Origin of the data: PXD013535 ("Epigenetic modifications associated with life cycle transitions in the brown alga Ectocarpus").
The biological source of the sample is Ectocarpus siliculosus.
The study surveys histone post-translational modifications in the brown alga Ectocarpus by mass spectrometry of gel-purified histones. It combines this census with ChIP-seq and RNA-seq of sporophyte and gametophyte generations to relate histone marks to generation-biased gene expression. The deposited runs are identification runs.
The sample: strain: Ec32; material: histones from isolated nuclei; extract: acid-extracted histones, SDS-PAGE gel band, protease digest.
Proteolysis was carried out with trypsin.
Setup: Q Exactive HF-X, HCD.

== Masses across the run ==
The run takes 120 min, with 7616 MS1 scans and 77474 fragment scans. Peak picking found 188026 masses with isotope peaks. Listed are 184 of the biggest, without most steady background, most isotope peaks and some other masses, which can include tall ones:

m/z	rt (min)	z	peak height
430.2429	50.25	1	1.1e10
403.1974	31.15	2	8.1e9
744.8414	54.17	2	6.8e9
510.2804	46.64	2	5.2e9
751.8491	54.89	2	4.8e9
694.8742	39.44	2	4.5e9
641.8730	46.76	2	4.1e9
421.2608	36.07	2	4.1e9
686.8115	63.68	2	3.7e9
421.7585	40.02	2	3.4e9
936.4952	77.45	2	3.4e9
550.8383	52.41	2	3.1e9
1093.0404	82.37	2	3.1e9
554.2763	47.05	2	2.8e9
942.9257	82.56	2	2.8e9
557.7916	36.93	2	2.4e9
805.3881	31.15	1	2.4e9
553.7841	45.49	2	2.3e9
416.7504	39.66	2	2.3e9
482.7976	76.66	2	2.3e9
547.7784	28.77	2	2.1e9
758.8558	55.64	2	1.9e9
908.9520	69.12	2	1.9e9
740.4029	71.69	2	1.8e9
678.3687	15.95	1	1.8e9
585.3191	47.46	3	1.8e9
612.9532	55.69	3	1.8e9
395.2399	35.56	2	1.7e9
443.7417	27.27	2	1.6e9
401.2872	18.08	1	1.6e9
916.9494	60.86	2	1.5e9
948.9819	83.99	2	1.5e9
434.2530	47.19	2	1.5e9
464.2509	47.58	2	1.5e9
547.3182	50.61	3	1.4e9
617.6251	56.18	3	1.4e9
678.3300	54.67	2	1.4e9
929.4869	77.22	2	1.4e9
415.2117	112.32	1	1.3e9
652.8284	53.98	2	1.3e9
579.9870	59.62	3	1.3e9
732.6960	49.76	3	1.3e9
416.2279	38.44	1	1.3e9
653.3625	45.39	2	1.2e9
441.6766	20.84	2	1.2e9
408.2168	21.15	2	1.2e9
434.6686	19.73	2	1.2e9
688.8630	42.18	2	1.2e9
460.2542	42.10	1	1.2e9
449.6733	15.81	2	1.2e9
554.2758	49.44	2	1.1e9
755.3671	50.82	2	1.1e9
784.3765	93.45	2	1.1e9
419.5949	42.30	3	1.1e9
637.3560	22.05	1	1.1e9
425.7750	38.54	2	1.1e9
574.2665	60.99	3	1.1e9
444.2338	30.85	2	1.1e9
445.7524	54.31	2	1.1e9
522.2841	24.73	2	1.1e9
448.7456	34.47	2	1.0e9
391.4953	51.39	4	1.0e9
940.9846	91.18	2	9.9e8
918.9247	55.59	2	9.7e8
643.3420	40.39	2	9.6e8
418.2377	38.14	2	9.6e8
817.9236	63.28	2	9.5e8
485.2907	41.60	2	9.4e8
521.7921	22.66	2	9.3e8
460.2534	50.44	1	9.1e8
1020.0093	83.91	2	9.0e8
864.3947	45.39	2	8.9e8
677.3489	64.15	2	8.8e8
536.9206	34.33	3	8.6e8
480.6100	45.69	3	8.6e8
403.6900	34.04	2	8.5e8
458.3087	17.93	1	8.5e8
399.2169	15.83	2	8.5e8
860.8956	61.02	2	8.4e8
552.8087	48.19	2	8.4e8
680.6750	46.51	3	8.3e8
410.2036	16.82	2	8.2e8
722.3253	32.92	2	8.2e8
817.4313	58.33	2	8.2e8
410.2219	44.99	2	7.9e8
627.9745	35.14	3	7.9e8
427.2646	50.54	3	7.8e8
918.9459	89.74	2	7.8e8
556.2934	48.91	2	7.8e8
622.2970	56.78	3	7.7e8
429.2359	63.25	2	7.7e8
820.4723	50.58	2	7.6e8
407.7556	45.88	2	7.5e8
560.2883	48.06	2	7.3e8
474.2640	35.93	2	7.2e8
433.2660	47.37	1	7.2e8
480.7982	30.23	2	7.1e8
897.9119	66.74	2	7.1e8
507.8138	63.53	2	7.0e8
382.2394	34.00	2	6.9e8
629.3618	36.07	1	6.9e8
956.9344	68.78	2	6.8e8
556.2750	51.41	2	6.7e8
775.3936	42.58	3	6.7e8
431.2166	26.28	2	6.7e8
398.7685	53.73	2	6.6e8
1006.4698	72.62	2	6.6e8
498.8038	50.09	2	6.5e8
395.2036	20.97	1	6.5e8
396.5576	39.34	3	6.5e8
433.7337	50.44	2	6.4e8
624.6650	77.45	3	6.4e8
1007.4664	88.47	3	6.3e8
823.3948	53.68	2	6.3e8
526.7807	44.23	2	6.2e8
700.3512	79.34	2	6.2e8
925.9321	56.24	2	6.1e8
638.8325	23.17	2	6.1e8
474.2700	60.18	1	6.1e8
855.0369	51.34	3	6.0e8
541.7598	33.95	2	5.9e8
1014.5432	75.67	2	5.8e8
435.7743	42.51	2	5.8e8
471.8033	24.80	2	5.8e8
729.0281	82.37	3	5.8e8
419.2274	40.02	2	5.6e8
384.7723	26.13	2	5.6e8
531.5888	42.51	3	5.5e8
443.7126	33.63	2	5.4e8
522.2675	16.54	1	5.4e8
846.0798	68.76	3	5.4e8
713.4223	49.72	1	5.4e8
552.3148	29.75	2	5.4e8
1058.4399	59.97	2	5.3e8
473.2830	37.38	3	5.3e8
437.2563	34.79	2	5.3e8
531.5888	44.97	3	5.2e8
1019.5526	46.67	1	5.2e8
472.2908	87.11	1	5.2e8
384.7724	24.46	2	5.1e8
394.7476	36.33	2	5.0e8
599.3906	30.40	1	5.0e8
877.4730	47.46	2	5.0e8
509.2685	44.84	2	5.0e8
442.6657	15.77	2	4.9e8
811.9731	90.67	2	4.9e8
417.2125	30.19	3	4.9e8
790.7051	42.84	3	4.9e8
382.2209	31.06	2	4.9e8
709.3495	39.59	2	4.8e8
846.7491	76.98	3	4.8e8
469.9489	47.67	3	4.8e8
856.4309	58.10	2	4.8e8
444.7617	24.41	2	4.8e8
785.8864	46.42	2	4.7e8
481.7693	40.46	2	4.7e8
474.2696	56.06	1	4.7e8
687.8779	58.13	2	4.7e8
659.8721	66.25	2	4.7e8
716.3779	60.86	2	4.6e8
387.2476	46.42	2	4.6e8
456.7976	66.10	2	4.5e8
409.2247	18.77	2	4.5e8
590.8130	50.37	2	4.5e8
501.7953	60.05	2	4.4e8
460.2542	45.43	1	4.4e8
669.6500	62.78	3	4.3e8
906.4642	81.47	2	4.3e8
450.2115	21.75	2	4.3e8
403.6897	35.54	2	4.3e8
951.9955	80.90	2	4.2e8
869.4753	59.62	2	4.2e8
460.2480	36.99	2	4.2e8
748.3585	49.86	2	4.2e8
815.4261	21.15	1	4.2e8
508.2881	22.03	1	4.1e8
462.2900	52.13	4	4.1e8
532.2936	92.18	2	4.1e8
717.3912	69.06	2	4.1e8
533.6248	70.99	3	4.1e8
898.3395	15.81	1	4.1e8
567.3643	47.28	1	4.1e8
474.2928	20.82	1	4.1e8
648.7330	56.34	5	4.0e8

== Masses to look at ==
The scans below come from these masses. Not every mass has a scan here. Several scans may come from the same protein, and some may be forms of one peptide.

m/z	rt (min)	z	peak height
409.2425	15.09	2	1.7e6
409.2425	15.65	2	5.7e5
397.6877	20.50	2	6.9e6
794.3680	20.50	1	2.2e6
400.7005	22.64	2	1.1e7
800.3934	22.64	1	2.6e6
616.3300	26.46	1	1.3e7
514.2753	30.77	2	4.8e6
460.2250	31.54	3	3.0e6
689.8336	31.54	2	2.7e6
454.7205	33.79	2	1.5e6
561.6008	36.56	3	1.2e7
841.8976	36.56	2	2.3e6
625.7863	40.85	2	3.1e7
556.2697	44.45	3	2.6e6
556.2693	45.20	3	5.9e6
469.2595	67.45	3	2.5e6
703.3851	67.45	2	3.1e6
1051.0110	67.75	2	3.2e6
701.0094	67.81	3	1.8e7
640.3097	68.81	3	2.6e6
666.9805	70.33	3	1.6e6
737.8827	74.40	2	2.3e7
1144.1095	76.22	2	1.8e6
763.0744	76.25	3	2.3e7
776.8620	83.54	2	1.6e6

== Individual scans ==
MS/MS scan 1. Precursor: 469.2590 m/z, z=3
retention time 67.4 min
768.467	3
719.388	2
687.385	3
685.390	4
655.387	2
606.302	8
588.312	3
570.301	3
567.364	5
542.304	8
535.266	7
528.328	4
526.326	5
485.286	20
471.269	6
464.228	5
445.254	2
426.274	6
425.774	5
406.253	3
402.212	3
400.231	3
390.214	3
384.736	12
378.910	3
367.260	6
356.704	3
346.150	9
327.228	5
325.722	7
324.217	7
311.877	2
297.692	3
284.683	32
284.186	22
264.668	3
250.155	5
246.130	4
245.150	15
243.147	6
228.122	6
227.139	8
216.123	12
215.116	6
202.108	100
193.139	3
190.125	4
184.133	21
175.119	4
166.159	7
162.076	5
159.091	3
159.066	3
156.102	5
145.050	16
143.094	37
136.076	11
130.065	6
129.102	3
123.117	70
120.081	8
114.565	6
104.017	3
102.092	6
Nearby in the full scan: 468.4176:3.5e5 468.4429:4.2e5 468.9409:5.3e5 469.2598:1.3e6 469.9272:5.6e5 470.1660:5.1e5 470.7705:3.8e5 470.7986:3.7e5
Assignments: immonium F (120.081), a2 (129.102), y1 (175.119), y4-CH4SO (400.231), y4 (464.228), y5-CH4SO (471.269), y5 (535.266), y6-CH4SO (542.304), b7-H2O (570.301), b7 (588.312), y6 (606.302), y7-CH4SO (655.387), b8 (687.385), y7 (719.388)
First choice: VGFVGAGVIAAAM[Oxidation]AR
Posterior probability: 90%
From: Ornithine cyclodeaminase (OCD, D8LRH6)

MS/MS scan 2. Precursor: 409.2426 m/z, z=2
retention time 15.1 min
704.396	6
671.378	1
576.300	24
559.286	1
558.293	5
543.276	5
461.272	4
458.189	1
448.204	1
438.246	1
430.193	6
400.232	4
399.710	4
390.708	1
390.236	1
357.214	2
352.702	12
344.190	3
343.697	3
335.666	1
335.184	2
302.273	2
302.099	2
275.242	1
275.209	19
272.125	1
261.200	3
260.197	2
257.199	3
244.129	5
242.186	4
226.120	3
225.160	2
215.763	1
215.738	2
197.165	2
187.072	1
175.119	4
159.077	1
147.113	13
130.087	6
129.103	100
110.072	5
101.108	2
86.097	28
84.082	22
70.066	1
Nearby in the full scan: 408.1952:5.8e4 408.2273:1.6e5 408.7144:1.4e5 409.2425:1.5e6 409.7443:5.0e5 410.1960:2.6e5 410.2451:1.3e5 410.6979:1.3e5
Assignments: immonium K-NH3 (84.082), immonium L/I (86.097), immonium K (101.108), y1-H2O (129.103), y1-NH3 (130.087), y1 (147.113), DA-CO internal (159.077), DA internal (187.072), b2-NH3 (225.160), b2 (242.186), KD internal (244.129), y2-H2O (257.199), y2 (275.209), DAD internal (302.099), y6-H2O++ (343.697), y6-NH3++ (344.190), y6++ (352.702), b3 (357.214), y3 (390.236), KDAD internal (430.193), y4 (461.272), b5 (543.276), y5-H2O (558.293), y5 (576.300), b6 (671.378), y6 (704.396)
First choice: IKDADKK
Posterior probability: 99%
From: MRPL25 domain-containing protein (Esi_0058_0050, D7G4S4)

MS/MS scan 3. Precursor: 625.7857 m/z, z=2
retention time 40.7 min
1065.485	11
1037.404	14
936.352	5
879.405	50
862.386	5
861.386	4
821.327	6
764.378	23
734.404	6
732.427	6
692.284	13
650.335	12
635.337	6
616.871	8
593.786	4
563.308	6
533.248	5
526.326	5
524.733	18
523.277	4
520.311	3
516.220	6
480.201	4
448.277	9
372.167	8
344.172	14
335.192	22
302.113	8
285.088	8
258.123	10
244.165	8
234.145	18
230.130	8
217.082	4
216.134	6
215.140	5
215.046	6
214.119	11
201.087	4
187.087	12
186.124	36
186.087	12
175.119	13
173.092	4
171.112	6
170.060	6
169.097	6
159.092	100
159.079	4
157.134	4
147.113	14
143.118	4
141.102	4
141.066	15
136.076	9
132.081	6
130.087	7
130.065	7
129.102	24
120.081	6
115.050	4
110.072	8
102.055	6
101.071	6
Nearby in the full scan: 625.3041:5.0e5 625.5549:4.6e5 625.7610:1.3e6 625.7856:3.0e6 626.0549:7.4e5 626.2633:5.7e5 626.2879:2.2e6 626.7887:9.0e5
Assignments: b2 (115.050), y1-H2O (129.102), y1-NH3 (130.087), y1 (147.113), immonium W (159.092), b3 (186.087), LT internal (215.140), y2-H2O (216.134), AW-CO internal (230.130), y2 (234.145), AW internal (258.123), WD internal (302.113), y3 (335.192), a4 (344.172), b4 (372.167), y4 (448.277), y9-NH3++ (524.733), y9++ (533.248), y5 (563.308), y6 (650.335), y7 (764.378), y8-NH3 (862.386), y8 (879.405), y9 (1065.485)
First choice: GGAWDNSDLTSK
Posterior probability: 99%
From: MRPL25 domain-containing protein (Esi_0058_0050, D7G4S4)

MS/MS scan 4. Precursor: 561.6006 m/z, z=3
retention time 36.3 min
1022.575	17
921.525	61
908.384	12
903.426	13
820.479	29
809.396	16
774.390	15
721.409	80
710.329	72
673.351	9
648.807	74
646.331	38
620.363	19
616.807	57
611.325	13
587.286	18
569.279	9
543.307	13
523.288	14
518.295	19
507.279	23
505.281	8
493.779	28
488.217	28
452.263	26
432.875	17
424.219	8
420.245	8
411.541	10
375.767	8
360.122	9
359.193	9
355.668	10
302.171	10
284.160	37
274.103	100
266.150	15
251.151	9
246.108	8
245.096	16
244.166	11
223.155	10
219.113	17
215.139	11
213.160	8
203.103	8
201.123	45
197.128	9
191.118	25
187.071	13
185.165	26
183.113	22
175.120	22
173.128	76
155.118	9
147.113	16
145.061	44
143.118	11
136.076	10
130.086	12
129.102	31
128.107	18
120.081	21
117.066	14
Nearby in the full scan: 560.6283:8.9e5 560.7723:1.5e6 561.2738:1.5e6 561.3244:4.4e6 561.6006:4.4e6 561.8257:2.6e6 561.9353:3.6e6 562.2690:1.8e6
Assignments: a2 (117.066), immonium Y (136.076), b2 (145.061), y1 (175.120), a3 (246.108), b3 (274.103), y5++ (355.668), PM[Oxidation]D internal (360.122), PM[Oxidation]DK internal (488.217), PM[Oxidation]DKV internal (587.286), y10-CH4SO++ (616.807), y5-CH4SO (646.331), y10++ (648.807), y5 (710.329), y6 (809.396)
First choice: SGEIPM[Oxidation]DKVPYM[Oxidation]QR
Posterior probability: 90%
From: MRPL25 domain-containing protein (Esi_0058_0050, D7G4S4)
Looks chimeric with: VTTVTLSTTAK (2+, m/z 561.32): y1 (147.113), b2 (201.123), b3 (302.171), y4 (420.245), y5 (507.279), y6 (620.363), y7 (721.409), y8 (820.479), y9 (921.525), y10 (1022.575)

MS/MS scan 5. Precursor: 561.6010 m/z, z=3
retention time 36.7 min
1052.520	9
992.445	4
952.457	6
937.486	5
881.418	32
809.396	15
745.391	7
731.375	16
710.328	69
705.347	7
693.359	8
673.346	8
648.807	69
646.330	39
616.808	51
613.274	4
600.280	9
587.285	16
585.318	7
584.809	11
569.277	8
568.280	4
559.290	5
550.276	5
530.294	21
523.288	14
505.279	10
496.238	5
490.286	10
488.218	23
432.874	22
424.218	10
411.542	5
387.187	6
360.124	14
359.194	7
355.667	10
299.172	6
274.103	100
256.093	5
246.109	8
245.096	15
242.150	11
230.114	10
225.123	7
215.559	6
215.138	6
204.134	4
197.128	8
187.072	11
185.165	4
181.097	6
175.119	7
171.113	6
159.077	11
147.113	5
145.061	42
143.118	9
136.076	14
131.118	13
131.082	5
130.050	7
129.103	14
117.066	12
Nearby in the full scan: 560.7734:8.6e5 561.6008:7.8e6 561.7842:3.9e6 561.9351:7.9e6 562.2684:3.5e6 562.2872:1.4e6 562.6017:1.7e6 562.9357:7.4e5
The same precursor as scan 4 and at about the same time. The peaks in common include that scan's b2, b3, y1, y5, y5++, y6 and y10++.
Assignments: a2 (117.066), immonium Y (136.076), b2 (145.061), GE-CO internal (159.077), y1 (175.119), GE internal (187.072), VP internal (197.128), PM[Oxidation] internal (245.096), a3 (246.109), b3-H2O (256.093), b3 (274.103), y5++ (355.667), a4 (359.194), PM[Oxidation]D internal (360.124), b4 (387.187), PM[Oxidation]DK internal (488.218), y9-CH4SO++ (568.280), PM[Oxidation]DKV internal (587.285), y9++ (600.280), y4 (613.274), y10-CH4SO++ (616.808), y5-CH4SO (646.330), y10++ (648.807), y11-CH4SO++ (673.346), y11++ (705.347), y5 (710.328), y6 (809.396), y7 (937.486), y8 (1052.520)
First choice: SGEIPM[Oxidation]DKVPYM[Oxidation]QR
Posterior probability: 99%
From: MRPL25 domain-containing protein (Esi_0058_0050, D7G4S4)
Looks chimeric with: LQGMYPSAAGK (2+, m/z 561.78): y1 (147.113), y2 (204.134), b2 (242.150), b3 (299.172), y6 (530.294), y7 (693.359), y9 (881.418)

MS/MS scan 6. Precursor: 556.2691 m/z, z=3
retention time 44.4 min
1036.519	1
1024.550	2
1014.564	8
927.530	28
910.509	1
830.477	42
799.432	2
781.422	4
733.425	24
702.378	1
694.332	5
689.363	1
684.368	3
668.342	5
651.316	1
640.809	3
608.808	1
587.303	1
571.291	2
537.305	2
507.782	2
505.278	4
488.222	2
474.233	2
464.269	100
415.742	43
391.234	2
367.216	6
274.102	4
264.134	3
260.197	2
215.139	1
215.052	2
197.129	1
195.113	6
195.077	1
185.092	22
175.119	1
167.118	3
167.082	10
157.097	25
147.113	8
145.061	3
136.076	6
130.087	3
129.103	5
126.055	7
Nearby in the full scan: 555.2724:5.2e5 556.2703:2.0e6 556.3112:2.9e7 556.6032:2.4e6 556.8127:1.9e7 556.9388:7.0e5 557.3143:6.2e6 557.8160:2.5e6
Against scan 4, this peptide measures about 15.99 Da lighter. Recurring here: that scan's b2, b3 and y1. Moved by the same mass, divided by the ion's charge: that scan's y5 to 694.332, y10++ to 640.809.
Assignments: immonium Y (136.076), b2 (145.061), y1 (175.119), b3 (274.102), y10-CH4SO++ (608.808), y10++ (640.809), y5 (694.332), y8 (1036.519)
First choice: SGEIPM[Oxidation]DKVPYMQR
Posterior probability: 90%
From: MRPL25 domain-containing protein (Esi_0058_0050, D7G4S4)

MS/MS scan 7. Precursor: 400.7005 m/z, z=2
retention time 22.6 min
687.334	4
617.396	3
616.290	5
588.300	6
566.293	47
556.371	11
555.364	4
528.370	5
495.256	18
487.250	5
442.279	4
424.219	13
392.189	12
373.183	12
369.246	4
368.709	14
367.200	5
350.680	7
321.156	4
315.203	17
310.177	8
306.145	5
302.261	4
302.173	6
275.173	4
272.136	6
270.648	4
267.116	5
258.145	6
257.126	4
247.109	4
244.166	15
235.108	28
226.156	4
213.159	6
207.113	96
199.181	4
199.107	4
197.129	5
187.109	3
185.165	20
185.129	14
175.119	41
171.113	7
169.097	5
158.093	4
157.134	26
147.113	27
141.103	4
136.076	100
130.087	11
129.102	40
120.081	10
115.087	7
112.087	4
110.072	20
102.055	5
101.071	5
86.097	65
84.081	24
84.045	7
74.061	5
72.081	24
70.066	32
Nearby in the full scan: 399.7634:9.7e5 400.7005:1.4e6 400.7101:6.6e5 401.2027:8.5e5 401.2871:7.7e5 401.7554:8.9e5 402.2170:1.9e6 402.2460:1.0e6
Assignments: immonium K-NH3 (84.081), y1-H2O (129.102), y1-NH3 (130.087), immonium Y (136.076), y1 (147.113), a2 (207.113), b2 (235.108), AAGG internal (257.126), b3 (306.145), y2 (310.177), y3 (367.200), precursor-NH3++ (392.189), y4 (424.219), y5 (495.256), y6 (566.293)
First choice: AYAAGGYK
Posterior probability: 99%
From: MRPL25 domain-containing protein (Esi_0058_0050, D7G4S4)

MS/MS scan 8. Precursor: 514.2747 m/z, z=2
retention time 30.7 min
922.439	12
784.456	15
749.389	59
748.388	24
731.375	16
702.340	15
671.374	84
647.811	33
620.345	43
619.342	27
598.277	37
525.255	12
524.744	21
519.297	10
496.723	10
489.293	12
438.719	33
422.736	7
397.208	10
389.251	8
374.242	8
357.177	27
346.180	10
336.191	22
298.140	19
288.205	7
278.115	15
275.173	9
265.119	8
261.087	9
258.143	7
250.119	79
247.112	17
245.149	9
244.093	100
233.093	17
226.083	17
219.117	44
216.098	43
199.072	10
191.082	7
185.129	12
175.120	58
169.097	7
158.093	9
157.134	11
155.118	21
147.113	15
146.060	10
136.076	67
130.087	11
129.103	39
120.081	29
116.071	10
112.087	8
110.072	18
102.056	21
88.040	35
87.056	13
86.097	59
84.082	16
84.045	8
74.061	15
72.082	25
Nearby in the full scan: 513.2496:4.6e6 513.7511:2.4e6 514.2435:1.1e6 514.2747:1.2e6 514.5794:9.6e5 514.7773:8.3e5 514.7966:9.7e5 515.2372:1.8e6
Assignments: immonium V (72.082), immonium E-H2O (84.045), immonium K-NH3 (84.082), immonium L/I (86.097), a1 (87.056), immonium E (102.056), y1-H2O (129.103), y1-NH3 (130.087), y1 (147.113), a2 (216.098), b2-H2O (226.083), b2 (244.093), y2-NH3 (258.143), y2 (275.173), PAE internal (298.140), y6++ (336.191), b3 (357.177), y3 (374.242), PAEV internal (397.208), y6 (671.374), y7 (784.456)
First choice: NEIPAEVQK
Posterior probability: 99%
From: Ornithine cyclodeaminase (OCD, D8LRH6)

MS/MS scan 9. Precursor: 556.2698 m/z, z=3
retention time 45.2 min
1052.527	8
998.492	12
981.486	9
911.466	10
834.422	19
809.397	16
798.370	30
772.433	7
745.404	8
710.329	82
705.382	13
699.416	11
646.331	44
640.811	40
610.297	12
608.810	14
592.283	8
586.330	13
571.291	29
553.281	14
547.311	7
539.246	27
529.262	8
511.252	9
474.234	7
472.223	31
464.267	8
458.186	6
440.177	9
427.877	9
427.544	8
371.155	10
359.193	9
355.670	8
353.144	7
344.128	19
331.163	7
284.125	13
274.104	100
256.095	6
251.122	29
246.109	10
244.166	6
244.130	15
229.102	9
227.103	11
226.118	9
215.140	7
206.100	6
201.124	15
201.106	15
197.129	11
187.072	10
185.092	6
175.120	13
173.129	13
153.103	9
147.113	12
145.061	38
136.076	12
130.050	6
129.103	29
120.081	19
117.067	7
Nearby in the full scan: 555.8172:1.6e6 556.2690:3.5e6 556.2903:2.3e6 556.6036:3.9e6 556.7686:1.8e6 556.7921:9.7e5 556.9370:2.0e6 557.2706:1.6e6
The same precursor as scan 6. A modification may sit on another residue here, which would move the fragments between the two sites. The peaks in common include scan 6's b2, b3, y1 and y10++.
Assignments: a2 (117.067), immonium Y (136.076), b2 (145.061), y1 (175.120), a3 (246.109), b3-H2O (256.095), b3 (274.104), PMD internal (344.128), y5++ (355.670), PMDK internal (472.223), PMDKV internal (571.291), y9++ (592.283), y10-CH4SO++ (608.810), y10++ (640.811), y5-CH4SO (646.331), y5 (710.329), y6-CH4SO (745.404), y6 (809.397), y8 (1052.527)
First choice: SGEIPMDKVPYM[Oxidation]QR
Posterior probability: 99%
From: MRPL25 domain-containing protein (Esi_0058_0050, D7G4S4)
Looks chimeric with: MFEGTLESAK (2+, m/z 556.77): y1 (147.113), y5 (547.311), y7 (705.382), y8 (834.422), y9 (981.486)

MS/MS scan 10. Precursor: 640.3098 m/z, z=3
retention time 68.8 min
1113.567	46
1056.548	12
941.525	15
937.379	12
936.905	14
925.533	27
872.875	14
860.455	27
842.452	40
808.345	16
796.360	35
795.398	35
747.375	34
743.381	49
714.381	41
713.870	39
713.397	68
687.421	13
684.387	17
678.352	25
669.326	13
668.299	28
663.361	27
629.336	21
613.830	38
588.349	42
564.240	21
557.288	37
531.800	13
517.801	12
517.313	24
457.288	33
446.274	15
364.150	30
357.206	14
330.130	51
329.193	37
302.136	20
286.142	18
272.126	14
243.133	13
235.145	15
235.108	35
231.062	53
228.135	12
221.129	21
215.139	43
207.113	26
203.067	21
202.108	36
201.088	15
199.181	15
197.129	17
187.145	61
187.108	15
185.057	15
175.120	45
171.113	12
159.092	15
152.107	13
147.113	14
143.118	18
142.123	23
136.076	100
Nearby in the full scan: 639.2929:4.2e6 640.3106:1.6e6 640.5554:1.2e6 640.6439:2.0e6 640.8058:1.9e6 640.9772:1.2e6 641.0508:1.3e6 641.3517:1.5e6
Assignments: immonium Y (136.076), IG-CO internal (143.118), IG internal (171.113), y1 (175.120), AE internal (201.088), a2 (203.067), YA-CO internal (207.113), EI-CO internal (215.139), b2 (231.062), YA internal (235.108), EI internal (243.133), GDV internal (272.126), IGD internal (286.142), a3 (302.136), y3 (329.193), b3 (330.130), YAE internal (364.150), y4 (457.288), y11++ (557.288), y12++ (613.830), y6 (629.336), y13++ (678.352), y14++ (713.870), y7 (743.381), y15++ (795.398), y8 (842.452), y9 (941.525), y10 (1056.548), y11 (1113.567)
First choice: DDVYAEIGDVVNGDKPGR
Posterior probability: 99%
From: Ornithine cyclodeaminase (OCD, D8LRH6)

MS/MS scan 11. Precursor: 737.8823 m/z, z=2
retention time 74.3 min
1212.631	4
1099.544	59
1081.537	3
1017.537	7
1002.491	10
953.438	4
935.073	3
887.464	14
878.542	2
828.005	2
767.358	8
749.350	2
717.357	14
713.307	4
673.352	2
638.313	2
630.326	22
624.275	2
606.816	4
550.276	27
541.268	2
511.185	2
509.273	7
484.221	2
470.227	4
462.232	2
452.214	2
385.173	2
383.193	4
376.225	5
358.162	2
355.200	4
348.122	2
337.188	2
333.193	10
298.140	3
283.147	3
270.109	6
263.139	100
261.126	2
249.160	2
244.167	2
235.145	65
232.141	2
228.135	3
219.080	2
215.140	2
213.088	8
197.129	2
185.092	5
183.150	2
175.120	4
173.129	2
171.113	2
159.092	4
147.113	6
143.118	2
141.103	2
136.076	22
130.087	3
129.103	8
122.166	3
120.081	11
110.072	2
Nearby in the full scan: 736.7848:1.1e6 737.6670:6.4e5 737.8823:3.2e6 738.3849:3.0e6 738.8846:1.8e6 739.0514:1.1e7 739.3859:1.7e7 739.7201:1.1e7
Assignments: y1-H2O (129.103), y1-NH3 (130.087), immonium Y (136.076), GL-CO internal (143.118), y1 (147.113), immonium W (159.092), GL internal (171.113), SP internal (185.092), PD internal (213.088), a2 (235.145), b2 (263.139), PDG internal (270.109), PAE internal (298.140), y2 (333.193), GLSP internal (355.200), b3 (376.225), IPDG internal (383.193), SPAE internal (385.173), y3 (462.232), PDGLS internal (470.227), PAEW internal (484.221), y10-H2O++ (541.268), y10++ (550.276), y11++ (606.816), y5 (630.326), y6 (717.357), y8 (887.464), y9 (1002.491), y10-H2O (1081.537), y10 (1099.544), y11 (1212.631)
First choice: VYIPDGLSPAEWK
Posterior probability: 99%
From: MRPL25 domain-containing protein (Esi_0058_0050, D7G4S4)

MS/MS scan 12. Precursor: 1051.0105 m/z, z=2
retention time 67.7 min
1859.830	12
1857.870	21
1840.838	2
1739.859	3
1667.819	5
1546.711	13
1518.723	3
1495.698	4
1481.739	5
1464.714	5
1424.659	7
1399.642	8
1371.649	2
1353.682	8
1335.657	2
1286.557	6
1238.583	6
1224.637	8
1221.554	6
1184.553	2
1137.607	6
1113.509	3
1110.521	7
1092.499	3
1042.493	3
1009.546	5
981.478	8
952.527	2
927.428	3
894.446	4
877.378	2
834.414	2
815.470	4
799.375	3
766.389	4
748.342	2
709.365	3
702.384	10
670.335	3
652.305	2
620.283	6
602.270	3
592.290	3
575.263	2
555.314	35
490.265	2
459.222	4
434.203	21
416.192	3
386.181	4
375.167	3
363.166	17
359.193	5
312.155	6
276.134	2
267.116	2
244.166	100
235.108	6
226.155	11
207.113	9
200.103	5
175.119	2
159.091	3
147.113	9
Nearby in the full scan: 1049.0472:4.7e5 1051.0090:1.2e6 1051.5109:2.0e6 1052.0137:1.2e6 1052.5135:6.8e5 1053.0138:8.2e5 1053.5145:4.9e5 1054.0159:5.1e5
Assignments: y1 (147.113), immonium W (159.091), QA internal (200.103), a2 (207.113), y2-H2O (226.155), b2 (235.108), y2 (244.166), FQ internal (276.134), PVD internal (312.155), y3 (359.193), b3 (363.166), QAW internal (386.181), b4-H2O (416.192), b4 (434.203), FPVD internal (459.222), y5 (555.314), a5 (592.290), b5-H2O (602.270), b5 (620.283), y6 (702.384), b6 (748.342), y7 (815.470), y15++ (834.414), b7 (877.378), y8 (952.527), y9 (1009.546), precursor-NH3++ (1042.493), y11 (1137.607), y12 (1224.637), b12 (1286.557), y13 (1353.682), a13 (1371.649), b13 (1399.642), y14-NH3 (1464.714), y14 (1481.739), a14 (1518.723), b14 (1546.711), y15 (1667.819), b17-NH3 (1840.838), b17 (1857.870)
First choice: SFQAWQESGAGHLFPVDPK
Posterior probability: 99%
From: MRPL25 domain-containing protein (Esi_0058_0050, D7G4S4)

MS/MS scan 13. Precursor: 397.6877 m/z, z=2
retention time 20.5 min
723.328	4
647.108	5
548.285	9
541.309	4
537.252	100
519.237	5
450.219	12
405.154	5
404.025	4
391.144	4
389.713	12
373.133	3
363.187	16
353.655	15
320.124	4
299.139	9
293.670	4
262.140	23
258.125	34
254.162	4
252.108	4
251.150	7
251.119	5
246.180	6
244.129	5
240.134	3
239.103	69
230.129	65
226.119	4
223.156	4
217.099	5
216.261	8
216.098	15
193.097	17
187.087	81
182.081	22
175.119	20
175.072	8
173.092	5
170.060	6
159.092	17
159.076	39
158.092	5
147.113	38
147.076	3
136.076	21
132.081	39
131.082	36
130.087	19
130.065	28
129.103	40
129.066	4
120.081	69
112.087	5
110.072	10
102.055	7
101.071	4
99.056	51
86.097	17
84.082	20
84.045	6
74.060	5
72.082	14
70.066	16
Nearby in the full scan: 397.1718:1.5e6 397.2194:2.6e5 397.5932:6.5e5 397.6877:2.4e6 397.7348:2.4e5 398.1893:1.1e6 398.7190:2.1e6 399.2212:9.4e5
Assignments: immonium T (74.060), immonium K-NH3 (84.082), y1-H2O (129.103), y1-NH3 (130.087), y1 (147.113), immonium W (159.092), y4-NH3++ (217.099), a2 (230.129), y2-H2O (244.129), b2 (258.125), y2 (262.140), y6-NH3++ (353.655), y3 (363.187), SSTD internal (391.144), y4 (450.219), y5-H2O (519.237), y5 (537.252), y6 (723.328)
First choice: AWSSTDK
Posterior probability: 99%
From: MRPL25 domain-containing protein (Esi_0058_0050, D7G4S4)

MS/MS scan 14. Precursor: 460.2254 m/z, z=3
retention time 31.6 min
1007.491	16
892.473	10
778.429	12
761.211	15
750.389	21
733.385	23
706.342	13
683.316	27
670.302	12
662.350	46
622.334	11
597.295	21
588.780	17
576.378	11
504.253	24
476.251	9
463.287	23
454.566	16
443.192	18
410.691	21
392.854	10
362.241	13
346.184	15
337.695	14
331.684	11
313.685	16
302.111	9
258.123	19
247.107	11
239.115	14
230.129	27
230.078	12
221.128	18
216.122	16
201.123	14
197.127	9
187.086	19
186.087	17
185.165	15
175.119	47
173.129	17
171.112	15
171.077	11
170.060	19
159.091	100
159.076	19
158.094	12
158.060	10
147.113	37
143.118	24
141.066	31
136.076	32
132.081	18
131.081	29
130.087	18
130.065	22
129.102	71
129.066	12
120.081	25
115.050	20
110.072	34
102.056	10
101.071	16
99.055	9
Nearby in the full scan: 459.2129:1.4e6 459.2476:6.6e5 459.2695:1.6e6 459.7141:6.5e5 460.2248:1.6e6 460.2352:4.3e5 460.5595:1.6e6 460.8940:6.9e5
Compared with scan 3, the neutral mass is about 128.10 Da heavier. Recurring here: scan 3's b2, b3 and y1. Shifted by that mass: scan 3's y2 to 362.241 (y3 here), y3 to 463.287 (y4 here), y4 to 576.378 (y5 here), y6 to 778.429 (y7 here), y7 to 892.473 (y8 here).
Assignments: b2 (115.050), y1-H2O (129.102), y1-NH3 (130.087), y1 (147.113), a3 (158.094), immonium W (159.091), b3 (186.087), y3 (362.241), y4 (463.287), y9++ (504.253), y5 (576.378), y10-NH3++ (588.780), y10++ (597.295), y7 (778.429), y8 (892.473), y9 (1007.491)
First choice: GGAWDNSDLTSKK
Posterior probability: 99%
From: MRPL25 domain-containing protein (Esi_0058_0050, D7G4S4)

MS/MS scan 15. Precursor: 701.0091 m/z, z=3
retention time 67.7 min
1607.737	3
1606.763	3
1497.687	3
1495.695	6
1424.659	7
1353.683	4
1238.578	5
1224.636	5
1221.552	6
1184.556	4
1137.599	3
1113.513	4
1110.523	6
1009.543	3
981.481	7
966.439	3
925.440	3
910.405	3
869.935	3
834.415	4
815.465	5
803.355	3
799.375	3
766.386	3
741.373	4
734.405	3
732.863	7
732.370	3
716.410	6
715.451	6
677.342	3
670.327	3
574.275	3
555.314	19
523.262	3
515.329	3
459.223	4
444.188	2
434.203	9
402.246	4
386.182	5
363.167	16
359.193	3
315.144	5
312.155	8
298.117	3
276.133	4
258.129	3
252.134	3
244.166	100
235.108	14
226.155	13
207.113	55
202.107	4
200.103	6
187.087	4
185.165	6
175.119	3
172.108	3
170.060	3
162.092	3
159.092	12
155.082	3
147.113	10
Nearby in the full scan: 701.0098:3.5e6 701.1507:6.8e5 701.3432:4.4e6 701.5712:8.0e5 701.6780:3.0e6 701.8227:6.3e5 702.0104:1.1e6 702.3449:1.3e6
The same neutral mass as scan 12, at another charge and at about the same time. Shared peaks include scan 12's y3, y5, y7, y9, y11, y12, y13 and y15++.
Assignments: y1 (147.113), immonium W (159.092), QA-CO internal (172.108), QA internal (200.103), a2 (207.113), y2-H2O (226.155), b2 (235.108), y2 (244.166), FQ internal (276.133), PVD internal (312.155), WQ internal (315.144), y3 (359.193), b3 (363.167), QAW internal (386.182), b4 (434.203), WQE internal (444.188), FPVD internal (459.223), y5 (555.314), y13++ (677.342), y14-H2O++ (732.370), y14-NH3++ (732.863), y14++ (741.373), y7 (815.465), y15++ (834.415), y16++ (869.935), y17-NH3++ (925.440), y9 (1009.543), y11 (1137.599), y12 (1224.636), y13 (1353.683)
First choice: SFQAWQESGAGHLFPVDPK
Posterior probability: 99%
From: MRPL25 domain-containing protein (Esi_0058_0050, D7G4S4)

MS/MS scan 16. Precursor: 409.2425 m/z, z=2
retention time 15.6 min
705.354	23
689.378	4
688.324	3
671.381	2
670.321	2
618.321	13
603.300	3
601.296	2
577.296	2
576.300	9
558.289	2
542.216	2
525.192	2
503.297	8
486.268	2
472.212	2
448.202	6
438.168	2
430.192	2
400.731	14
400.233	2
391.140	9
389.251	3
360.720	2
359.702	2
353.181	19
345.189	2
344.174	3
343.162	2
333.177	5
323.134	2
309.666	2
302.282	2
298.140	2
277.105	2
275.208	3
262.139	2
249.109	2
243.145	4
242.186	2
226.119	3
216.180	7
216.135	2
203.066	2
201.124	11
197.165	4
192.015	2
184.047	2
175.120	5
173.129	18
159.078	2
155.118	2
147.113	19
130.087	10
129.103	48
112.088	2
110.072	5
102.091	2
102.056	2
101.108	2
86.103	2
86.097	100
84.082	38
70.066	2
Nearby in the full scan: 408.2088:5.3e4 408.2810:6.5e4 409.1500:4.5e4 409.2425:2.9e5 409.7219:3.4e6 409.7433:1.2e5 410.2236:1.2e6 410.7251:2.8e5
Assignments: immonium K-NH3 (84.082), immonium L/I (86.097), a1 (101.108), y1-H2O (129.103), y1-NH3 (130.087), y1 (147.113), b2 (242.186), y2 (262.139), y3 (333.177), y6++ (345.189), precursor-H2O++ (400.233), precursor-NH3++ (400.731), y4-H2O (430.192), y4 (448.202), y5-H2O (558.289), y5 (576.300), b6 (671.381), y6 (689.378)
First choice: KIKDADK
Posterior probability: 99%
From: MRPL25 domain-containing protein (Esi_0058_0050, D7G4S4)
Looks chimeric with: LSDNNKK (2+, m/z 409.72): b2 (201.124), y2 (275.208), y3 (389.251), y4 (503.297), y5 (618.321), y6 (705.354)

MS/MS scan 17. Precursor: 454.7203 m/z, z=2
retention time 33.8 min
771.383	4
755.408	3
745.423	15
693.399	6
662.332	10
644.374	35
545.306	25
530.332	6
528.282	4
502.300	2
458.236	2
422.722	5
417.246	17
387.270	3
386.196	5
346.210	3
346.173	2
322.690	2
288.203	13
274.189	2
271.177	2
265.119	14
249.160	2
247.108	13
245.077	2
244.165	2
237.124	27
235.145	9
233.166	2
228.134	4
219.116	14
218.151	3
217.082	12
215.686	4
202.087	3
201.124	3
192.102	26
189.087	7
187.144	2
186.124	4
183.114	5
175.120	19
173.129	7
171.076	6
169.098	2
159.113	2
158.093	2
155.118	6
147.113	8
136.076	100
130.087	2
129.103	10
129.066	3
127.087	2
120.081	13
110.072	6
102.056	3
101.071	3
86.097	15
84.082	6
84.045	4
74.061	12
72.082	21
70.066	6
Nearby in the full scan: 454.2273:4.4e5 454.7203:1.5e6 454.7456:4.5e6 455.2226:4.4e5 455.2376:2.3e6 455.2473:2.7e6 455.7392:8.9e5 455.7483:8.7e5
Assignments: immonium V (72.082), immonium L/I (86.097), y1-NH3 (158.093), y1 (175.120), b2-CH4SO (183.114), a2 (219.116), b2 (247.108), y2 (274.189), y3 (387.270), precursor-CH4SO++ (422.722), y4 (502.300), y5 (662.332)
First choice: M[Oxidation]VC[Carbamidomethyl]DLVR
Posterior probability: 99%
From: Ornithine cyclodeaminase (OCD, D8LRH6)
Looks chimeric with: TDYLAGAAK (2+, m/z 455.24): y1 (147.113), b2 (217.082), y2 (218.151), y4 (346.210), y5 (417.246), y6 (530.332), y7 (693.399)

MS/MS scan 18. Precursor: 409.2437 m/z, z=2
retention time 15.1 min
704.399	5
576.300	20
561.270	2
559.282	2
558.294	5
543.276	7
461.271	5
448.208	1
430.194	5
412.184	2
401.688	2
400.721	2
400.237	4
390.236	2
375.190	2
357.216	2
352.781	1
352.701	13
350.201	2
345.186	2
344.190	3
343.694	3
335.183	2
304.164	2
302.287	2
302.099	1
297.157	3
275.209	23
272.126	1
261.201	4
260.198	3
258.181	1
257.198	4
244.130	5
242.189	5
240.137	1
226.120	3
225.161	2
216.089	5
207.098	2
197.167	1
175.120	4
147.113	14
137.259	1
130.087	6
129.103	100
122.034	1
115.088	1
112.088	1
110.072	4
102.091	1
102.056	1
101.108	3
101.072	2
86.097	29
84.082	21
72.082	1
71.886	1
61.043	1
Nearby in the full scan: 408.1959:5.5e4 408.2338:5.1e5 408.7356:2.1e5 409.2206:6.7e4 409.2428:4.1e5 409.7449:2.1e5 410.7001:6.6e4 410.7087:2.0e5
The same precursor as scan 2 and at about the same time. Shared peaks include scan 2's b5, y1, y2, y3, y4, y5, y6 and y6++.
Assignments: immonium K-NH3 (84.082), immonium L/I (86.097), immonium K (101.108), y1-H2O (129.103), y1-NH3 (130.087), y1 (147.113), b2-NH3 (225.161), b2 (242.189), KD internal (244.130), y2-H2O (257.198), y2-NH3 (258.181), y2 (275.209), DAD internal (302.099), y6-H2O++ (343.694), y6-NH3++ (344.190), y6++ (352.701), b3 (357.216), y3 (390.236), precursor-H2O++ (400.237), KDAD internal (430.194), y4 (461.271), b5 (543.276), y5-H2O (558.294), y5-NH3 (559.282), y5 (576.300), y6 (704.399)
First choice: IKDADKK
Posterior probability: 99%
From: MRPL25 domain-containing protein (Esi_0058_0050, D7G4S4)

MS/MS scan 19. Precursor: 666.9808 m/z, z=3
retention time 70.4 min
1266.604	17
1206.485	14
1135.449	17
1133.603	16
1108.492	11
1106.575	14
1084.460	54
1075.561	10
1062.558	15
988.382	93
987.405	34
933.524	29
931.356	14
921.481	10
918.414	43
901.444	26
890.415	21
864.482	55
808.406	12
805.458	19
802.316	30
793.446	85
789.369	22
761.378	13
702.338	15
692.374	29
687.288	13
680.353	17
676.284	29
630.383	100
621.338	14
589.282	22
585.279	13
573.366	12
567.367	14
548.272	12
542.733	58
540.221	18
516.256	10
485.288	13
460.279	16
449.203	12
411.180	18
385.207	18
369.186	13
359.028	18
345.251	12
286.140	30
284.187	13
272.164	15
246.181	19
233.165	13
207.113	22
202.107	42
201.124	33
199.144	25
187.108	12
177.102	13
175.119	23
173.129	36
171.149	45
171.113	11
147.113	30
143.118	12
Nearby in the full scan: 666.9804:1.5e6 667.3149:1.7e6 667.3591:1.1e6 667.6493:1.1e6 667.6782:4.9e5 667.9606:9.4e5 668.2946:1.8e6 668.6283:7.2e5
Assignments: y1 (147.113), y3++ (173.129), y2 (246.181), GLD internal (286.140), y3 (345.251), GLDV internal (385.207), b3 (411.180), YGLD internal (449.203), y4 (460.279), b4 (540.221), y5 (573.366), y6 (630.383), b5 (687.288), y7 (793.446), b6 (802.316), y8 (864.482), b7 (931.356), b8 (988.382), b9 (1135.449), b10 (1206.485)
First choice: C[Propionamide]VHEFDEGFAYGLDVVK
Posterior probability: 70%
From: Ornithine cyclodeaminase (OCD, D8LRH6), if the peptide is right

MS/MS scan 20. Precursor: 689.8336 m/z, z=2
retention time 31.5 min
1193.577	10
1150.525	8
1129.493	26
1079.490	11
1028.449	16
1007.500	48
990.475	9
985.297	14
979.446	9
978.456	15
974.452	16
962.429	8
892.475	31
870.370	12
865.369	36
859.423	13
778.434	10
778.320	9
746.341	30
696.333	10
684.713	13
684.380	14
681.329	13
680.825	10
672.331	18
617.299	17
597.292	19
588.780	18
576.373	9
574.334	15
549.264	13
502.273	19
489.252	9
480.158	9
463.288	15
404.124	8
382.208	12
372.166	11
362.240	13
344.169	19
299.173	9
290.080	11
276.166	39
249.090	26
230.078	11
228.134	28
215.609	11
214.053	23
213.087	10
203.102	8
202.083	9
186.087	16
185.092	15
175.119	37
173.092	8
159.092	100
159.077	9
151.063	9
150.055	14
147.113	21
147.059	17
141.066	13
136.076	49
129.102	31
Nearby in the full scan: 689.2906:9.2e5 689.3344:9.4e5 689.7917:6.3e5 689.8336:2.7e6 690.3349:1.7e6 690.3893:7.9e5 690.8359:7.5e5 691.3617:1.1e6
The same neutral mass as scan 14, in a different charge state and at about the same time. The peaks in common include that scan's y1, y3, y4, y5, y7, y8, y9 and y10++.
Assignments: y1-H2O (129.102), y1 (147.113), immonium W (159.092), b3 (186.087), a4 (344.169), y3 (362.240), b4 (372.166), y4 (463.288), y5 (576.373), y10-NH3++ (588.780), y10++ (597.292), precursor-H2O++ (680.825), precursor-H2O++ isotope (681.329), y7 (778.434), y8 (892.475), y9-NH3 (990.475), y9 (1007.500), y10 (1193.577)
First choice: GGAWDNSDLTSKK
Posterior probability: 99%
From: MRPL25 domain-containing protein (Esi_0058_0050, D7G4S4)

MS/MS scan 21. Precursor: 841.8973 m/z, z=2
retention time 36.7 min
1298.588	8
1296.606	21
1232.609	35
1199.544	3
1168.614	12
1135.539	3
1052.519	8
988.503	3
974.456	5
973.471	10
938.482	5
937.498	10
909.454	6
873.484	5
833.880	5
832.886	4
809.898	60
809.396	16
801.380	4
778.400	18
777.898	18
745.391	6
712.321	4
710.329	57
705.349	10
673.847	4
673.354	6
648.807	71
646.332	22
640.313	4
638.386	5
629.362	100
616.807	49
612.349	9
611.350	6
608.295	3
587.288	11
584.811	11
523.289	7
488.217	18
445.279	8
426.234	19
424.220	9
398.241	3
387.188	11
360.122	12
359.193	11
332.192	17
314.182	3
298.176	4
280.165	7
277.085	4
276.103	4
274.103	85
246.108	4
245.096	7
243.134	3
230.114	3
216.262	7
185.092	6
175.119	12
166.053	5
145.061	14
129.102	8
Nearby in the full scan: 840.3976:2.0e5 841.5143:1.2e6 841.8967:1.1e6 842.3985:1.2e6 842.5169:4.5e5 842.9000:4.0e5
Same neutral mass as scan 4, at another charge and at about the same time. Shared peaks include scan 4's b2, b3, y1, y5, y6 and y10++.
Assignments: b2 (145.061), y1 (175.119), a3 (246.108), b3 (274.103), a4 (359.193), PM[Oxidation]D internal (360.122), b4 (387.188), PM[Oxidation]DK internal (488.217), PM[Oxidation]DKV internal (587.288), b11-H2O++ (608.295), y10-CH4SO++ (616.807), y5-CH4SO (646.332), y10++ (648.807), y11-CH4SO++ (673.354), y11++ (705.349), y5 (710.329), y6 (809.396), precursor-CH4SO++ (809.898), precursor-H2O++ (832.886), y7 (937.498), b9 (973.471), y8 (1052.519), y9 (1199.544), y10-CH4SO (1232.609), y10 (1296.606)
First choice: SGEIPM[Oxidation]DKVPYM[Oxidation]QR
Posterior probability: 99%
From: MRPL25 domain-containing protein (Esi_0058_0050, D7G4S4)

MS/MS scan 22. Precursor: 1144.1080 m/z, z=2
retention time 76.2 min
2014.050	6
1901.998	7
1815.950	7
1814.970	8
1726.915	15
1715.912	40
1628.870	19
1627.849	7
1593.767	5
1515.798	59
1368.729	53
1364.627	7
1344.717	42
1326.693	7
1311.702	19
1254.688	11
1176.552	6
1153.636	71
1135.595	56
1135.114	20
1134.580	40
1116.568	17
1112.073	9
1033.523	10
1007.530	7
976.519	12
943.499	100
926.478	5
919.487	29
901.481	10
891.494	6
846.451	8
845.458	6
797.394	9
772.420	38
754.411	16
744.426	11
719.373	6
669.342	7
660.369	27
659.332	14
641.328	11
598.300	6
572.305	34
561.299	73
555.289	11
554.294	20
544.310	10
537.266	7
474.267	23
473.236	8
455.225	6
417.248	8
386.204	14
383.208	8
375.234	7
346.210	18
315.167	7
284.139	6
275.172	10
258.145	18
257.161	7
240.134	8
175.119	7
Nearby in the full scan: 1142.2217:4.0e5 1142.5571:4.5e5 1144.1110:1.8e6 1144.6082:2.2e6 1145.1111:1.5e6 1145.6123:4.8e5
Assignments: b2-H2O (240.134), y2-H2O (257.161), b2 (258.145), y2 (275.172), PW internal (284.139), QSV internal (315.167), y3 (346.210), PWV internal (383.208), b3 (386.204), y4 (417.248), b4-H2O (455.225), b4 (473.236), y5 (474.267), a5 (544.310), b5-H2O (554.294), y6 (561.299), b5 (572.305), PWVSGA internal (598.300), b6-H2O (641.328), b6 (659.332), y7 (660.369), a7 (744.426), b7-H2O (754.411), b7 (772.420), y8 (846.451), a8 (891.494), b8-H2O (901.481), b8 (919.487), y9-NH3 (926.478), y9 (943.499), b9 (976.519), b10 (1033.523), b11-H2O (1116.568), b11 (1134.580), precursor-NH3++ (1135.595), y11 (1153.636), y12 (1254.688), y13 (1311.702), b13 (1344.717), y14 (1368.729), y15 (1515.798), b15 (1627.849), y16 (1628.870), y17 (1715.912), b16 (1726.915), y18 (1814.970), y19 (1901.998)
First choice: KEQSVSIFGGTPLPWVSGAAQK
Posterior probability: 99%
From: MRPL25 domain-containing protein (Esi_0058_0050, D7G4S4)

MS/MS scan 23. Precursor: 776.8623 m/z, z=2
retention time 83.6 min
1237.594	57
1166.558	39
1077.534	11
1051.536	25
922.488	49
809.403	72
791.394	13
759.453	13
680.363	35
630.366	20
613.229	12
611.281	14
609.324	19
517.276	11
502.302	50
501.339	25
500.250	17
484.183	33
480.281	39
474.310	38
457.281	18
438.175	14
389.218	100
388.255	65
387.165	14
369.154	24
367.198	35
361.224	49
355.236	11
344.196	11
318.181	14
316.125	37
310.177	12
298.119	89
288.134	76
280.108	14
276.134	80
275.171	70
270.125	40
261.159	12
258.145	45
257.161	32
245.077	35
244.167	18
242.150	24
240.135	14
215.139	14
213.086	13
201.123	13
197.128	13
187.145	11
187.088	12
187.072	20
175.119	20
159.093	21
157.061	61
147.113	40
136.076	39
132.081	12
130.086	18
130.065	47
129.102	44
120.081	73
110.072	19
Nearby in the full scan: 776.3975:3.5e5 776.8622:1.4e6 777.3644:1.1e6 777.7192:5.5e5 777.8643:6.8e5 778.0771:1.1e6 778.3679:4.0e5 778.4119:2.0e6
Assignments: y1-H2O (129.102), y1-NH3 (130.086), immonium Y (136.076), y1 (147.113), immonium W (159.093), a2 (288.134), b2-H2O (298.119), y2 (310.177), y3 (367.198), b3-H2O (369.154), b3 (387.165), y4 (480.281), b4-H2O (484.183), y5 (609.324), b5-H2O (613.229), y6 (680.363), y7-H2O (791.394), y7 (809.403), y8 (922.488), y9 (1051.536), y10 (1166.558), y11 (1237.594)
First choice: EWADEIEAELGYK
Posterior probability: 99%
From: Ornithine cyclodeaminase (OCD, D8LRH6)

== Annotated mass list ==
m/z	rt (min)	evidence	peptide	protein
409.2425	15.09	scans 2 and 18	IKDADKK	MRPL25 domain-containing protein (D7G4S4)
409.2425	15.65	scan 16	KIKDADK	MRPL25 domain-containing protein (D7G4S4)
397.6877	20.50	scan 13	AWSSTDK	MRPL25 domain-containing protein (D7G4S4)
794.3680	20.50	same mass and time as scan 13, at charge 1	AWSSTDK	MRPL25 domain-containing protein (D7G4S4)
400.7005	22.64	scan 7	AYAAGGYK	MRPL25 domain-containing protein (D7G4S4)
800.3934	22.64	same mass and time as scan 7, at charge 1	AYAAGGYK	MRPL25 domain-containing protein (D7G4S4)
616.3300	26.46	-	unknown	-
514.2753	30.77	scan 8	NEIPAEVQK	OCD
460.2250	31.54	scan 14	GGAWDNSDLTSKK	MRPL25 domain-containing protein (D7G4S4)
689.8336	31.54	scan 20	GGAWDNSDLTSKK	MRPL25 domain-containing protein (D7G4S4)
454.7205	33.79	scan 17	M[Oxidation]VC[Carbamidomethyl]DLVR	OCD
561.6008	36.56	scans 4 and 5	SGEIPM[Oxidation]DKVPYM[Oxidation]QR	MRPL25 domain-containing protein (D7G4S4)
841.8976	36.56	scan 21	SGEIPM[Oxidation]DKVPYM[Oxidation]QR	MRPL25 domain-containing protein (D7G4S4)
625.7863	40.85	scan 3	GGAWDNSDLTSK	MRPL25 domain-containing protein (D7G4S4)
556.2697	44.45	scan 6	SGEIPM[Oxidation]DKVPYMQR	MRPL25 domain-containing protein (D7G4S4)
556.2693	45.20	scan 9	SGEIPMDKVPYM[Oxidation]QR	MRPL25 domain-containing protein (D7G4S4)
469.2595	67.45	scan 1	VGFVGAGVIAAAM[Oxidation]AR	OCD
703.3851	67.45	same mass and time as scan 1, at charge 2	VGFVGAGVIAAAM[Oxidation]AR	OCD
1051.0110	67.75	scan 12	SFQAWQESGAGHLFPVDPK	MRPL25 domain-containing protein (D7G4S4)
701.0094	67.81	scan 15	SFQAWQESGAGHLFPVDPK	MRPL25 domain-containing protein (D7G4S4)
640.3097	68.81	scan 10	DDVYAEIGDVVNGDKPGR	OCD
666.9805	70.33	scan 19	C[Propionamide]VHEFDEGFAYGLDVVK (uncertain)	OCD, if the peptide is right
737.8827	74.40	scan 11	VYIPDGLSPAEWK	MRPL25 domain-containing protein (D7G4S4)
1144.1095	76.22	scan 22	KEQSVSIFGGTPLPWVSGAAQK	MRPL25 domain-containing protein (D7G4S4)
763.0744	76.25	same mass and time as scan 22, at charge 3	KEQSVSIFGGTPLPWVSGAAQK	MRPL25 domain-containing protein (D7G4S4)
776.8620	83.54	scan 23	EWADEIEAELGYK	OCD

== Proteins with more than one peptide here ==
- Scans 1, 8, 10, 17 and 23: 5 peptides of Ornithine cyclodeaminase (OCD, D8LRH6). These scans cover residues 189-203, 226-238, 262-270, 274-280 and 300-317 of its 348 residues. Scan 19 may belong here too.
- Scans 2, 3, 4, 5, 6, 7, 9, 11, 12, 13, 14, 15, 16, 18, 20, 21 and 22: 10 peptides of MRPL25 domain-containing protein (Esi_0058_0050, D7G4S4). These scans cover residues 44-64, 81-99, 103-129 and 155-191 of its 255 residues.